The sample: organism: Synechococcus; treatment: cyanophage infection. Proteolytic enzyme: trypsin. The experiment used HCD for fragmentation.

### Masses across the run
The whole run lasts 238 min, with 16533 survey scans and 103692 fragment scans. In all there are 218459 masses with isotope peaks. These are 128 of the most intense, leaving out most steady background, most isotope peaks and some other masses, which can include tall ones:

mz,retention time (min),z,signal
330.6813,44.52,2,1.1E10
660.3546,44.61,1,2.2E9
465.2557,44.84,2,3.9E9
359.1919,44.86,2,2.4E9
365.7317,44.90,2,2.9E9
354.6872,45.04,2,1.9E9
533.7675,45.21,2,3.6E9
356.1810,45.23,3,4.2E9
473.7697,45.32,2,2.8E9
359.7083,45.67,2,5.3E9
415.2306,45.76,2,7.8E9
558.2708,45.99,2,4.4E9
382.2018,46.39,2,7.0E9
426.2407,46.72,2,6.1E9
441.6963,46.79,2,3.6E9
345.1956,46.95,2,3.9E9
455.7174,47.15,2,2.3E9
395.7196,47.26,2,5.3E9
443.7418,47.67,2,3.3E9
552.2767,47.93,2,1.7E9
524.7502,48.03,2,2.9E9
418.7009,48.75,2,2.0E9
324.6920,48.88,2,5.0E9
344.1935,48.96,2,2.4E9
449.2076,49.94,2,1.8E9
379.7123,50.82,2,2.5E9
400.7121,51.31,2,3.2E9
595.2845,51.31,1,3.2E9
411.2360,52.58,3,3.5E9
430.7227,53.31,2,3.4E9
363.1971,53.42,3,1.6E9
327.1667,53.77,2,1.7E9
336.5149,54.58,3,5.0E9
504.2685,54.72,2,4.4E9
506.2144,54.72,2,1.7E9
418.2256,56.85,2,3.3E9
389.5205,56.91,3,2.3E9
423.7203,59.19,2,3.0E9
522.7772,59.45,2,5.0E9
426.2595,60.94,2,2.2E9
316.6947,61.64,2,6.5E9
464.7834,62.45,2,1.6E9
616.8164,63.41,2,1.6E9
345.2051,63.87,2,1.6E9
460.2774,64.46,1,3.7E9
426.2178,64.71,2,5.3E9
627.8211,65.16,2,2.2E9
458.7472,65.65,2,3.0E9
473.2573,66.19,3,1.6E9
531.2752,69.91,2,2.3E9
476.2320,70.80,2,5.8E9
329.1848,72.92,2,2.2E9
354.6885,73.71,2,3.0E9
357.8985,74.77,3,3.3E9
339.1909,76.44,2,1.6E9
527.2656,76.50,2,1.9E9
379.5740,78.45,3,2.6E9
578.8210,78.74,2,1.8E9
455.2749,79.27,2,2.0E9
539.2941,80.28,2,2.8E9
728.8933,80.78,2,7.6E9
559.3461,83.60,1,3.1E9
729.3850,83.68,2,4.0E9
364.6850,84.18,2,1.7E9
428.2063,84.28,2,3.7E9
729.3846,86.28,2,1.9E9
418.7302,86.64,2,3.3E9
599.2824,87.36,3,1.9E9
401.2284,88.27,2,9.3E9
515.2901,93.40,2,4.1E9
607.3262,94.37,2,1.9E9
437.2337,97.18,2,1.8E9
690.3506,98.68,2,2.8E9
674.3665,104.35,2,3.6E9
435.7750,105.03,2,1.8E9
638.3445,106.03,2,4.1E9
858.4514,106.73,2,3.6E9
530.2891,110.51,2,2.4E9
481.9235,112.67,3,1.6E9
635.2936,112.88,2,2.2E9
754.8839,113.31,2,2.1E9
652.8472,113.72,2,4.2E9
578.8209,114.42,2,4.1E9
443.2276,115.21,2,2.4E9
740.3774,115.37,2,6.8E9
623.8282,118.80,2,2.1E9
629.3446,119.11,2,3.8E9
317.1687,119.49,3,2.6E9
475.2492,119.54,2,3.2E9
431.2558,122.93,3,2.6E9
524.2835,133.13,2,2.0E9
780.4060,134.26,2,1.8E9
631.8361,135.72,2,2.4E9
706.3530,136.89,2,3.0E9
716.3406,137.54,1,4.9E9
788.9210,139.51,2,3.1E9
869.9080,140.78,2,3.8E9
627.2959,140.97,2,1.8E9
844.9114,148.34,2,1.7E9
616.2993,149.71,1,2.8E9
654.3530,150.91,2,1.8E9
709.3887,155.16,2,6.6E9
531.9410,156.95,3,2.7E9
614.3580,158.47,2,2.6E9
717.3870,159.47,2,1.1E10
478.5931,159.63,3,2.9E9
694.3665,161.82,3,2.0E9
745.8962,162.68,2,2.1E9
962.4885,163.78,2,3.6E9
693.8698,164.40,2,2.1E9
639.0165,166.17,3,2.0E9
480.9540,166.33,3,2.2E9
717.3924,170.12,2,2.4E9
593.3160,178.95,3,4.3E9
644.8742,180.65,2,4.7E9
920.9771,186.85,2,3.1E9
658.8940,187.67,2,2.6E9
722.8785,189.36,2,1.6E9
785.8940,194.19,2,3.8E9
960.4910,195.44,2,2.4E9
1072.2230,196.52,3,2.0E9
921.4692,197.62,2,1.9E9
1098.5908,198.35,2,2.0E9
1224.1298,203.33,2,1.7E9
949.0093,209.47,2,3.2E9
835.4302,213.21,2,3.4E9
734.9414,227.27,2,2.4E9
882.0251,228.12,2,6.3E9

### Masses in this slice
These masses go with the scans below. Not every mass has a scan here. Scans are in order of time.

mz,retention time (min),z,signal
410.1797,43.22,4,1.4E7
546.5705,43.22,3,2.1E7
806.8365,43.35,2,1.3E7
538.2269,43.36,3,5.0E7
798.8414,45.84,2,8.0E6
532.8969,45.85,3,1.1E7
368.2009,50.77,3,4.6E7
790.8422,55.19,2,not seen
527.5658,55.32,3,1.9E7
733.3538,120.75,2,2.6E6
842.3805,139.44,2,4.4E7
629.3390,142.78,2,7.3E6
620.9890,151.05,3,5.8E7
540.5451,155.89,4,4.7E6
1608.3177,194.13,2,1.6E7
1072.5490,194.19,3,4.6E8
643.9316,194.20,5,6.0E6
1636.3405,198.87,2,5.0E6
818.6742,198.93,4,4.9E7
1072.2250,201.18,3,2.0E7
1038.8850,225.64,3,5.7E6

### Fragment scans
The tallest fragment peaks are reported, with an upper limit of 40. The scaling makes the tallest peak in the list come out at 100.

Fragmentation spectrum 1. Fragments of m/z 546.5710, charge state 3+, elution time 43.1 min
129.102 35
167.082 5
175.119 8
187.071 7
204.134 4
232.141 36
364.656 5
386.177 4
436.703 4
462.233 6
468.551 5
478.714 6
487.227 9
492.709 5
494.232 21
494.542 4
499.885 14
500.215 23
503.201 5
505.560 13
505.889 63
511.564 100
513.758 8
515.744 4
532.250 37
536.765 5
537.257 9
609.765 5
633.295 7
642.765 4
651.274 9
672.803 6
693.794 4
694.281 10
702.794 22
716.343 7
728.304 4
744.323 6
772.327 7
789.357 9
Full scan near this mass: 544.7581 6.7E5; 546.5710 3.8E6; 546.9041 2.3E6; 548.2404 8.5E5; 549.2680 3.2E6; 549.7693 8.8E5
Call: no peptide assigned

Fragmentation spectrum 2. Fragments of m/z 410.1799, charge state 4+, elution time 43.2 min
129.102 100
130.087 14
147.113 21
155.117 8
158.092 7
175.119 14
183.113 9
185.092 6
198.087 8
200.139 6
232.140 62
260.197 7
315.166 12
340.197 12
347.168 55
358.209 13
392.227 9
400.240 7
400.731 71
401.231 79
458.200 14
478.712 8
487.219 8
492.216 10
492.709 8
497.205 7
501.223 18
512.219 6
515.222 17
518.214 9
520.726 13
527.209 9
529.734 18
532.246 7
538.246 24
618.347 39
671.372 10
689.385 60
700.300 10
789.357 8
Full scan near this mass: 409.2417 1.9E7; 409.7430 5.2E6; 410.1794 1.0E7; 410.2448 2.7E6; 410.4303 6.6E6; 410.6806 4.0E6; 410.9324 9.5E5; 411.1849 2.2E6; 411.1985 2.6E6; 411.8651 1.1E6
Call: KGEMQNM(cam)ETGQDGR (prob. 0.15); or KGEM(cam)QNMETGQDGR (prob. 0.10); or KGEMQNME(cam)TGQDGR (prob. 0.10); or something else (prob. 0.65)
Positional isomers that this scan does not fully resolve.
Annotated peaks, taking the likeliest candidate:
| m/z | ion |
|---|---|
| 158.092 | y1-NH3 |
| 175.119 | y1 |
| 232.140 | y2 |
| 315.166 | b3 |
| 347.168 | y3 |
| 458.200 | y4-NH3 |
| 515.222 | y5-NH3 |
| 532.246 | y5 |

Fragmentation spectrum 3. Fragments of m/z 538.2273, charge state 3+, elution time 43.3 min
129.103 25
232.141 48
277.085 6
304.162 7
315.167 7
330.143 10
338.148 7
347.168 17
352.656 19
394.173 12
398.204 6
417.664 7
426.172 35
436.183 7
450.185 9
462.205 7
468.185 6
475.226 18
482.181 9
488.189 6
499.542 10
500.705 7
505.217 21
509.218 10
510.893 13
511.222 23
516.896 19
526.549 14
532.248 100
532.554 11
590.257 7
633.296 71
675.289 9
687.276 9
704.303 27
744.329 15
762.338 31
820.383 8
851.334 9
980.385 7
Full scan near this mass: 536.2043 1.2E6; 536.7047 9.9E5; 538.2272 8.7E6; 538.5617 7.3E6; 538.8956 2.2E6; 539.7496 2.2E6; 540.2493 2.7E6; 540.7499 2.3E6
Call: KGEM(ox)QNM(ox)ETGQDGR (prob. 0.99)
Annotated peaks:
| m/z | ion |
|---|---|
| 232.141 | y2 |
| 277.085 | int. EM(ox) |
| 315.167 | b3 |
| 330.143 | y3-NH3 |
| 347.168 | y3 |
| 352.656 | b6++ |
| 398.204 | b4-CH4SO |
| 417.664 | b7-NH3++ |
| 426.172 | b7++ |
| 462.205 | b4 |
| 475.226 | y4 |
| 482.181 | b8-NH3++ |
| 516.896 | p-CH4SO+++ |
| 532.248 | y5 |
| 532.554 | p-NH3+++ |
| 590.257 | b5 |
| 633.296 | y6 |
| 687.276 | b6-NH3 |
| 704.303 | b6 |
| 744.329 | y7-H2O |
| 762.338 | y7 |
| 851.334 | b7 |
| 980.385 | b8 |

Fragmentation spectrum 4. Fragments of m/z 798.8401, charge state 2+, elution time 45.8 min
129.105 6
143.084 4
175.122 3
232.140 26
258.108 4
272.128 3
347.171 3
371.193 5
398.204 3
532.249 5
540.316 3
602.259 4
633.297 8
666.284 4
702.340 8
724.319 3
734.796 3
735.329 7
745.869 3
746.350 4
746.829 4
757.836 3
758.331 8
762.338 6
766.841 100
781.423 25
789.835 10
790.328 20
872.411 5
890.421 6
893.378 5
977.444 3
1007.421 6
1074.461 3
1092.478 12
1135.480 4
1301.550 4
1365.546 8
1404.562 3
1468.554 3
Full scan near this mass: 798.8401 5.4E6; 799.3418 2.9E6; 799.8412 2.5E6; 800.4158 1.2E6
Relative to scan 3, the neutral mass is about 15.99 Da lighter. Recurring here: scan 3's y2, y3, y5, y6 and y7.
Call: KGEM(ox)QNMETGQDGR (prob. 0.99)
Annotated peaks:
| m/z | ion |
|---|---|
| 175.122 | y1 |
| 232.140 | y2 |
| 347.171 | y3 |
| 398.204 | b4-CH4SO |
| 532.249 | y5 |
| 633.297 | y6 |
| 734.796 | y13++ |
| 762.338 | y7 |
| 766.841 | p-CH4SO++ |
| 789.835 | p-H2O++ |
| 790.328 | p-NH3++ |
| 893.378 | y8 |
| 1007.421 | y9 |
| 1135.480 | y10 |
| 1301.550 | b12-CH4SO |
| 1365.546 | b12 |
| 1404.562 | b13-H2O |

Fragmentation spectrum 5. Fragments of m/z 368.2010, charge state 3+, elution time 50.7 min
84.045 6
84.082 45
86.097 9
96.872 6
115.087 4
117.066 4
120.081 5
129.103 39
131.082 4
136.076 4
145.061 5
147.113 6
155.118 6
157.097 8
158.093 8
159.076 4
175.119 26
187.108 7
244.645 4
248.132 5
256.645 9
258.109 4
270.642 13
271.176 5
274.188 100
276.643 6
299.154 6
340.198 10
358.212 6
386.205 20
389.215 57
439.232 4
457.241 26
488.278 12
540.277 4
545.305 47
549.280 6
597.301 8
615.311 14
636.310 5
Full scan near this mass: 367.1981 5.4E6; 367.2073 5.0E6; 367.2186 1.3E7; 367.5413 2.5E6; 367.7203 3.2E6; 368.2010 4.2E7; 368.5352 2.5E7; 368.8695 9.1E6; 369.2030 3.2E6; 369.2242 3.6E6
Call: KAADATGVDVR (prob. 0.99)
Annotated peaks:
| m/z | ion |
|---|---|
| 84.082 | Imm-K-NH3 |
| 129.103 | int. GV-CO |
| 131.082 | int. TG-CO |
| 157.097 | int. GV |
| 158.093 | y1-NH3 |
| 159.076 | int. TG |
| 175.119 | y1 |
| 244.645 | y4++ |
| 258.109 | int. AAD |
| 270.642 | b6-H2O++ |
| 271.176 | b3 |
| 274.188 | y2 |
| 299.154 | b7-H2O++ |
| 386.205 | b4 |
| 389.215 | y3 |
| 439.232 | b5-H2O |
| 457.241 | b5 |
| 488.278 | y4 |
| 540.277 | b6-H2O |
| 545.305 | y5 |
| 597.301 | b7-H2O |
| 615.311 | b7 |

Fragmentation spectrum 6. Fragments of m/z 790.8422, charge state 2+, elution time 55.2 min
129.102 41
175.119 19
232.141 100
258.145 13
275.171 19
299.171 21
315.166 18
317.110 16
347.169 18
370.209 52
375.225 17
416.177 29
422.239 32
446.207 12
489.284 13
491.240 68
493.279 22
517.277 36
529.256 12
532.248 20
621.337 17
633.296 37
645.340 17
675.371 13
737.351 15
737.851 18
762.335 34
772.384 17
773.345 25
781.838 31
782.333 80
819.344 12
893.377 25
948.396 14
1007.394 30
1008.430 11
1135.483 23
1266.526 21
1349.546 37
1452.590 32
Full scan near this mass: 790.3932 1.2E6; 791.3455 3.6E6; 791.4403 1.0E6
Against scan 4, the neutral mass is about 16.00 Da lighter. The peaks in common include that scan's y1, y2, y3, y5, y6, y7, y8 and y10. Shifted by that mass: that scan's b12 to 1349.546.
Call: KGEMQNMETGQDGR (prob. 0.99)
Annotated peaks:
| m/z | ion |
|---|---|
| 175.119 | y1 |
| 232.141 | y2 |
| 315.166 | b3 |
| 347.169 | y3 |
| 416.177 | int. ETGQ |
| 446.207 | b4 |
| 532.248 | y5 |
| 633.296 | y6 |
| 762.335 | y7 |
| 781.838 | p-H2O++ |
| 782.333 | p-NH3++ |
| 819.344 | b7 |
| 893.377 | y8 |
| 948.396 | b8 |
| 1135.483 | y10 |
| 1266.526 | y11 |
| 1349.546 | b12 |
| 1452.590 | y13 |

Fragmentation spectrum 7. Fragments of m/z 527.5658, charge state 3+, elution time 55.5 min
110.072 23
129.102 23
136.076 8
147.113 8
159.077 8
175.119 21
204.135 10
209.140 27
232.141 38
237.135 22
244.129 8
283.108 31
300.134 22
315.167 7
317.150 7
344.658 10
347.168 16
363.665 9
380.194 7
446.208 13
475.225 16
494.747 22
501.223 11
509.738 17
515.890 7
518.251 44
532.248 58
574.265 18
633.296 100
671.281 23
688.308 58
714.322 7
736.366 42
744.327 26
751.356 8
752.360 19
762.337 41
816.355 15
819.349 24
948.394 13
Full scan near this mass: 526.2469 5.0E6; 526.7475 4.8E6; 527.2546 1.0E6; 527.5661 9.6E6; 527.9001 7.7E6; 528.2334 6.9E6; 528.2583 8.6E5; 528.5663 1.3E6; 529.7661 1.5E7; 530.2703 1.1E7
The same neutral mass as scan 6, at another charge and at about the same time. The peaks in common include scan 6's b7, b8, y1, y2, y3, y5, y6 and y7.
Call: KGEMQNMETGQDGR (prob. 0.99)
Annotated peaks:
| m/z | ion |
|---|---|
| 159.077 | int. TG |
| 175.119 | y1 |
| 232.141 | y2 |
| 315.167 | b3 |
| 317.150 | y6++ |
| 344.658 | b6++ |
| 347.168 | y3 |
| 446.208 | b4 |
| 475.225 | y4 |
| 532.248 | y5 |
| 574.265 | b5 |
| 633.296 | y6 |
| 671.281 | b6-NH3 |
| 688.308 | b6 |
| 744.327 | y7-H2O |
| 762.337 | y7 |
| 819.349 | b7 |
| 948.394 | b8 |

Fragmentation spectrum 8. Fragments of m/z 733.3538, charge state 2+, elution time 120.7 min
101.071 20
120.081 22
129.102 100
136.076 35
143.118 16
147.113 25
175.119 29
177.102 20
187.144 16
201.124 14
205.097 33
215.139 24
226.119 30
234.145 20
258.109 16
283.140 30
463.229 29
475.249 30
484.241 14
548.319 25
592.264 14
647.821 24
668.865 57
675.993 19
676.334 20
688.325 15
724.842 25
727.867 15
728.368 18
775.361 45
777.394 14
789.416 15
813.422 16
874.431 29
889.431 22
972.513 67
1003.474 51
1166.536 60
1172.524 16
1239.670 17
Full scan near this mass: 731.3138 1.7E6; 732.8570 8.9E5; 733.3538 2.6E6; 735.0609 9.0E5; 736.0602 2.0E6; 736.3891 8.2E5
Call: GNKYEVSGFSYSK (prob. 0.99)
Annotated peaks:
| m/z | ion |
|---|---|
| 120.081 | Imm-F |
| 129.102 | y1-H2O |
| 136.076 | Imm-Y |
| 147.113 | y1 |
| 234.145 | y2 |
| 283.140 | b3-NH3 |
| 463.229 | b4 |
| 484.241 | y4 |
| 647.821 | y11++ |
| 688.325 | y6 |
| 724.842 | p-NH3++ |
| 775.361 | y7 |
| 874.431 | y8 |
| 1003.474 | y9 |
| 1166.536 | y10 |

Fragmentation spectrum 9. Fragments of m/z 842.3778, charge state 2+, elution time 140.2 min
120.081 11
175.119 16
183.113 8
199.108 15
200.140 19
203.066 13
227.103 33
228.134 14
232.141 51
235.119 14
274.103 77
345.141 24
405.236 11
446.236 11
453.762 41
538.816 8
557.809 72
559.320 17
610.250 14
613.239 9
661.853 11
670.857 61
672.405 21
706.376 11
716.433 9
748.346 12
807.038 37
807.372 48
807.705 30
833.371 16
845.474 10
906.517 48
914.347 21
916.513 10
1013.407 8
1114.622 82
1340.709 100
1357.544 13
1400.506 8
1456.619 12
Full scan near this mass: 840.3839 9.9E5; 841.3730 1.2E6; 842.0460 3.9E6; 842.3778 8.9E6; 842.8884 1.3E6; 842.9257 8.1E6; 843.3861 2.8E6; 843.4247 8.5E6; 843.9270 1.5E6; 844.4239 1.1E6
Call: QVVNETVWDYC(cam)DR (prob. 0.90)
Annotated peaks:
| m/z | ion |
|---|---|
| 175.119 | y1 |
| 200.140 | a2 |
| 228.134 | b2 |
| 613.239 | y4 |
| 833.371 | p-H2O++ |
| 914.347 | y6 |
| 1013.407 | y7 |
| 1357.544 | y10 |
| 1456.619 | y11 |
Likely interfering peptide: SDAAPEPTAESLEVIR (2+, m/z 842.92): b2 203.066, b3 274.103, b4 345.141, y6 716.433, y7 845.474, y8 916.513, y12 1340.709

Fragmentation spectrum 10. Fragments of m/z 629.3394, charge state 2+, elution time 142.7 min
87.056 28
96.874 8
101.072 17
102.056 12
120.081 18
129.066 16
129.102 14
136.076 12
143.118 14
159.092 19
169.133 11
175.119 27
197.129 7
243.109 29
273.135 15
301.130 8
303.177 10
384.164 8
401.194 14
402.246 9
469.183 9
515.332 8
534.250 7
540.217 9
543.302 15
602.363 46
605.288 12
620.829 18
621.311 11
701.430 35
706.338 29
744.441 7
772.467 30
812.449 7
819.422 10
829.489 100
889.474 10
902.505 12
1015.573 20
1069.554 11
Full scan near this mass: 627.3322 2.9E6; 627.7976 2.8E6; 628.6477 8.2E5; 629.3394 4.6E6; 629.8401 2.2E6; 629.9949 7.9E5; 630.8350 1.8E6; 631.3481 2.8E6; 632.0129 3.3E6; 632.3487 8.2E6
Call: GANWGAVSLVQR (prob. 0.99)
Annotated peaks:
| m/z | ion |
|---|---|
| 87.056 | Imm-N |
| 101.072 | a2 |
| 129.066 | b2 |
| 159.092 | Imm-W |
| 175.119 | y1 |
| 243.109 | b3 |
| 273.135 | int. NW-CO |
| 301.130 | int. NW |
| 303.177 | y2 |
| 402.246 | y3 |
| 469.183 | b5-NH3 |
| 515.332 | y4 |
| 540.217 | b6-NH3 |
| 602.363 | y5 |
| 620.829 | p-NH3++ |
| 701.430 | y6 |
| 772.467 | y7 |
| 829.489 | y8 |
| 1015.573 | y9 |
Likely interfering peptide: KALLGEAEEQITATEER (3+, m/z 630.00): y4 534.250, y5 605.288, y6 706.338, b8 812.449, y7 819.422, b10 1069.554

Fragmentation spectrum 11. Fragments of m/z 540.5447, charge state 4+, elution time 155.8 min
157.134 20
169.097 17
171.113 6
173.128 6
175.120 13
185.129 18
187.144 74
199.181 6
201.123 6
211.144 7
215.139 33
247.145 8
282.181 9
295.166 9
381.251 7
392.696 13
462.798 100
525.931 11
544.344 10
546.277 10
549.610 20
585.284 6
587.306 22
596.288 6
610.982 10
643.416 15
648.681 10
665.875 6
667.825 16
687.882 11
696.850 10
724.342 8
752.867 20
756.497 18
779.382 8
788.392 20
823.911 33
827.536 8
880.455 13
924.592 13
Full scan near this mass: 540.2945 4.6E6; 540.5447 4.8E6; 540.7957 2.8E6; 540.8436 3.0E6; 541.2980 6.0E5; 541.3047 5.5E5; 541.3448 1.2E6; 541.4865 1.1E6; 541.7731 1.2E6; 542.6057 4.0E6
Call: TLLAIAAGLHQVADTHHYAR selected as M+1 (prob. 0.99)
Annotated peaks:
| m/z | ion |
|---|---|
| 157.134 | int. LA-CO |
| 171.113 | int. GL |
| 175.120 | y1 |
| 185.129 | int. LA |
| 187.144 | a2 |
| 215.139 | b2 |
| 381.251 | b4-H2O |
| 392.696 | y6++ |
| 525.931 | y14+++ |
| 546.277 | y4 |
| 549.610 | y15+++ |
| 587.306 | y16+++ |
| 610.982 | y17+++ |
| 648.681 | y18+++ |
| 667.825 | y11++ |
| 687.882 | b14++ |
| 752.867 | y13++ |
| 779.382 | y14-H2O++ |
| 788.392 | y14++ |
| 823.911 | y15++ |
| 880.455 | y16++ |

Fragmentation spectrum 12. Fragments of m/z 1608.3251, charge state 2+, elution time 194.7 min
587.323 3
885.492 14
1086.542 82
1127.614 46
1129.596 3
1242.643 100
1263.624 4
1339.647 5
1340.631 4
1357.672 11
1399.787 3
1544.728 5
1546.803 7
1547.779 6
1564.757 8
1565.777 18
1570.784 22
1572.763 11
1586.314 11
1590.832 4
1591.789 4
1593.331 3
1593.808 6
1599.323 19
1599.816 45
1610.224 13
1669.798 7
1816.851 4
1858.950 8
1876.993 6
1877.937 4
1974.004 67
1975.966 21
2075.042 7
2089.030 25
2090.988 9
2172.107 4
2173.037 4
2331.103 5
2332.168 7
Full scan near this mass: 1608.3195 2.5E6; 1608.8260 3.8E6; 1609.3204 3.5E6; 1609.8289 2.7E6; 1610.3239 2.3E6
Call: SVVTTVVTAADAAGRFPSQN(deam)DLEAVQGNIQR (prob. 0.90)
Annotated peaks:
| m/z | ion |
|---|---|
| 587.323 | y5 |
| 885.492 | y8 |
| 1086.542 | y20++ |
| 1127.614 | y10 |
| 1242.643 | y11 |
| 1339.647 | y12-H2O |
| 1340.631 | y12-NH3 |
| 1357.672 | y12 |
| 1546.803 | b16 |
| 1572.763 | y14 |
| 1599.323 | p-H2O++ |
| 1599.816 | p-NH3++ |
| 1669.798 | y15 |
| 1816.851 | y16 |
| 1858.950 | b19 |
| 1974.004 | b20 |
| 2089.030 | b21 |
| 2172.107 | y20 |
| 2331.103 | b23 |

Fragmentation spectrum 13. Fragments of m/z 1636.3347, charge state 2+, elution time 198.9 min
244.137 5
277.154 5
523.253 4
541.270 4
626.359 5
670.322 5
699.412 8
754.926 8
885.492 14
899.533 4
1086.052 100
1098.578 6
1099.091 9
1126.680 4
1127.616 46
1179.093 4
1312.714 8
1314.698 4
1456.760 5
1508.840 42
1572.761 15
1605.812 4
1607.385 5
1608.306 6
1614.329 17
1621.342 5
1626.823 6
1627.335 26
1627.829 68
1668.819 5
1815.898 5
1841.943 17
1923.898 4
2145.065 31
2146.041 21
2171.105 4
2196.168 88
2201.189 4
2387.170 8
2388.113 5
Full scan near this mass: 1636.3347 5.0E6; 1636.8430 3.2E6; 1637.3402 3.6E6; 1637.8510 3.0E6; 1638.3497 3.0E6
Call: no reliable match

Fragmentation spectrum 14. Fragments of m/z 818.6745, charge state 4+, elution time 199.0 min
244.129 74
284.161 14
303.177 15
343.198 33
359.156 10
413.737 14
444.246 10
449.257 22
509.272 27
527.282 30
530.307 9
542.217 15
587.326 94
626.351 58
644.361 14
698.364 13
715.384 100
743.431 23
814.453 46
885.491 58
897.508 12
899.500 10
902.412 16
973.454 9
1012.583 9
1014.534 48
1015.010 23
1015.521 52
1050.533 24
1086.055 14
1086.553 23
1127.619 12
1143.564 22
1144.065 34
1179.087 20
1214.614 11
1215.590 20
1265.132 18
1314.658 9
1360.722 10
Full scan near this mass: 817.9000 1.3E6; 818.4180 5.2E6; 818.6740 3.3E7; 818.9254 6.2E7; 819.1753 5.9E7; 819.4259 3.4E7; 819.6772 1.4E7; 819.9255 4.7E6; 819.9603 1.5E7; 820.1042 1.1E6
Compared with scan 12, the neutral mass is about 56.03 Da heavier. Shared peaks include that scan's y5, y8 and y10.
Call: (cam)-SVVTTVVTAADAAGRFPSQNDLEAVQGNIQR (prob. 0.70); or something else (prob. 0.30)
Annotated peaks:
| m/z | ion |
|---|---|
| 244.129 | b2 |
| 303.177 | y2 |
| 343.198 | b3 |
| 359.156 | int. TAAD |
| 444.246 | b4 |
| 527.282 | b5-H2O |
| 530.307 | y4 |
| 542.217 | int. PSQND |
| 587.326 | y5 |
| 626.351 | b6-H2O |
| 644.361 | b6 |
| 698.364 | y6-NH3 |
| 715.384 | y6 |
| 743.431 | b7 |
| 814.453 | y7 |
| 885.491 | y8 |
| 897.508 | b9-H2O |
| 1014.534 | y9 |
| 1015.010 | y18++ |
| 1015.521 | b20++ |
| 1050.533 | y19++ |
| 1086.055 | y20++ |
| 1086.553 | y20++ isotope |
| 1127.619 | y10 |
| 1143.564 | y21++ |
| 1144.065 | y21++ isotope |
| 1179.087 | y22++ |
| 1265.132 | y24++ |
| 1314.658 | y25++ |

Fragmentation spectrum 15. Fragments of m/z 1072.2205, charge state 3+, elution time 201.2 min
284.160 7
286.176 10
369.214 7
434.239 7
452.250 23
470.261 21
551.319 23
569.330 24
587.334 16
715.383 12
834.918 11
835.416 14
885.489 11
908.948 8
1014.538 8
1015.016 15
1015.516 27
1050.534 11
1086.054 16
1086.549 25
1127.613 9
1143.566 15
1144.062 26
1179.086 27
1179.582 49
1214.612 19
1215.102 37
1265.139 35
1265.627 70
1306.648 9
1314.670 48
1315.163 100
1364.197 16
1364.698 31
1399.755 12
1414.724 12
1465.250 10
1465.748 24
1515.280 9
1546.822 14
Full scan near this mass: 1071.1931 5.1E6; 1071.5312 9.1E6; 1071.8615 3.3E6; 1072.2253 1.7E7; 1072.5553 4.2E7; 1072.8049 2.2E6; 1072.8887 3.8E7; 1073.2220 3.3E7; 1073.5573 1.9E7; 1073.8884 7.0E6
Relative to scan 12, the neutral mass is about 1.00 Da lighter. Shared peaks include that scan's b16, y8 and y10. Moved by the same mass, divided by the ion's charge: scan 12's y20++ to 1086.054.
Call: SVVTTVVTAADAAGRFPSQNDLEAVQGNIQR (prob. 0.99)
Annotated peaks:
| m/z | ion |
|---|---|
| 286.176 | b3 |
| 369.214 | b4-H2O |
| 470.261 | b5-H2O |
| 569.330 | b6-H2O |
| 587.334 | b6 |
| 715.383 | y6 |
| 834.918 | y15++ |
| 835.416 | y15++ isotope |
| 885.489 | y8 |
| 1014.538 | y9 |
| 1015.016 | y18++ |
| 1015.516 | y18++ isotope |
| 1050.534 | y19++ |
| 1086.054 | y20++ |
| 1086.549 | y20++ isotope |
| 1127.613 | y10 |
| 1143.566 | y21++ |
| 1144.062 | y21++ isotope |
| 1179.086 | y22++ |
| 1179.582 | y22++ isotope |
| 1214.612 | y23++ |
| 1265.139 | y24++ |
| 1314.670 | b26++ |
| 1315.163 | b26++ isotope |
| 1364.197 | y26++ |
| 1364.698 | y26++ isotope |
| 1399.755 | b15 |
| 1414.724 | y27++ |
| 1465.250 | y28++ |
| 1465.748 | y28++ isotope |
| 1546.822 | b16 |

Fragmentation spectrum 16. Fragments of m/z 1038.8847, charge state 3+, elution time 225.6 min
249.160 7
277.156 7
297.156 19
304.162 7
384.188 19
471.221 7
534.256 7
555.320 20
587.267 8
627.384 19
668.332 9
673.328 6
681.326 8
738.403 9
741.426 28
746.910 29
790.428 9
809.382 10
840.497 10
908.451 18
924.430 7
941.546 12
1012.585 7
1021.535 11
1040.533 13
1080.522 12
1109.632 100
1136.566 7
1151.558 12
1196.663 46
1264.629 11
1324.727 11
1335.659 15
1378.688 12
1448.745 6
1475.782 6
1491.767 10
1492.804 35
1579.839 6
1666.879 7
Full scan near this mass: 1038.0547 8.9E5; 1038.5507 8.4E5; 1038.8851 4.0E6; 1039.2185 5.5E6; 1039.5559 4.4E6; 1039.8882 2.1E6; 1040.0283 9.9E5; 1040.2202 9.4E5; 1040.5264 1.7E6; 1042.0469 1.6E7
Call: YLEQFQVLDQALSSPAQSPATVNPLLER (prob. 0.90)
Annotated peaks:
| m/z | ion |
|---|---|
| 249.160 | a2 |
| 277.156 | b2 |
| 297.156 | int. PAQ |
| 304.162 | y2 |
| 384.188 | int. SPAQ |
| 534.256 | b4 |
| 555.320 | y10++ |
| 627.384 | y5 |
| 681.326 | b5 |
| 738.403 | y14-NH3++ |
| 741.426 | y6 |
| 746.910 | y14++ |
| 790.428 | y15++ |
| 809.382 | b6 |
| 840.497 | y7 |
| 908.451 | b7 |
| 941.546 | y8 |
| 1012.585 | y9 |
| 1021.535 | b8 |
| 1109.632 | y10 |
| 1136.566 | b9 |
| 1196.663 | y11 |
| 1264.629 | b10 |
| 1324.727 | y12 |
| 1335.659 | b11 |
| 1448.745 | b12 |
| 1475.782 | y14-NH3 |
| 1492.804 | y14 |
| 1579.839 | y15 |
| 1666.879 | y16 |

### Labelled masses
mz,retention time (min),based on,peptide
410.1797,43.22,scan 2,KGEMQNM(cam)ETGQDGR (only a guess)
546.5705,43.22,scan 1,unknown
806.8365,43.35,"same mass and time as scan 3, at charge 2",KGEM(ox)QNM(ox)ETGQDGR
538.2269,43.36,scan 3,KGEM(ox)QNM(ox)ETGQDGR
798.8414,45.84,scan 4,KGEM(ox)QNMETGQDGR
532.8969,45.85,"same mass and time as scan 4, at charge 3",KGEM(ox)QNMETGQDGR
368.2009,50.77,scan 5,KAADATGVDVR
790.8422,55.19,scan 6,KGEMQNMETGQDGR
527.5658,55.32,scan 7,KGEMQNMETGQDGR
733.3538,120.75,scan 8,GNKYEVSGFSYSK
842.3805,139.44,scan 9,QVVNETVWDYC(cam)DR
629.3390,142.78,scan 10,GANWGAVSLVQR
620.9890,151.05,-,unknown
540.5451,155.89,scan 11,TLLAIAAGLHQVADTHHYAR selected as M+1
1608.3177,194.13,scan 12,SVVTTVVTAADAAGRFPSQN(deam)DLEAVQGNIQR
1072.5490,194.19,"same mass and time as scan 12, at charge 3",SVVTTVVTAADAAGRFPSQN(deam)DLEAVQGNIQR
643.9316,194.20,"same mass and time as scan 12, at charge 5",SVVTTVVTAADAAGRFPSQN(deam)DLEAVQGNIQR
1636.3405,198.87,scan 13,unknown
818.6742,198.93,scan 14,(cam)-SVVTTVVTAADAAGRFPSQNDLEAVQGNIQR (uncertain)
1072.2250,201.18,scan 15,SVVTTVVTAADAAGRFPSQNDLEAVQGNIQR
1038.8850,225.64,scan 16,YLEQFQVLDQALSSPAQSPATVNPLLER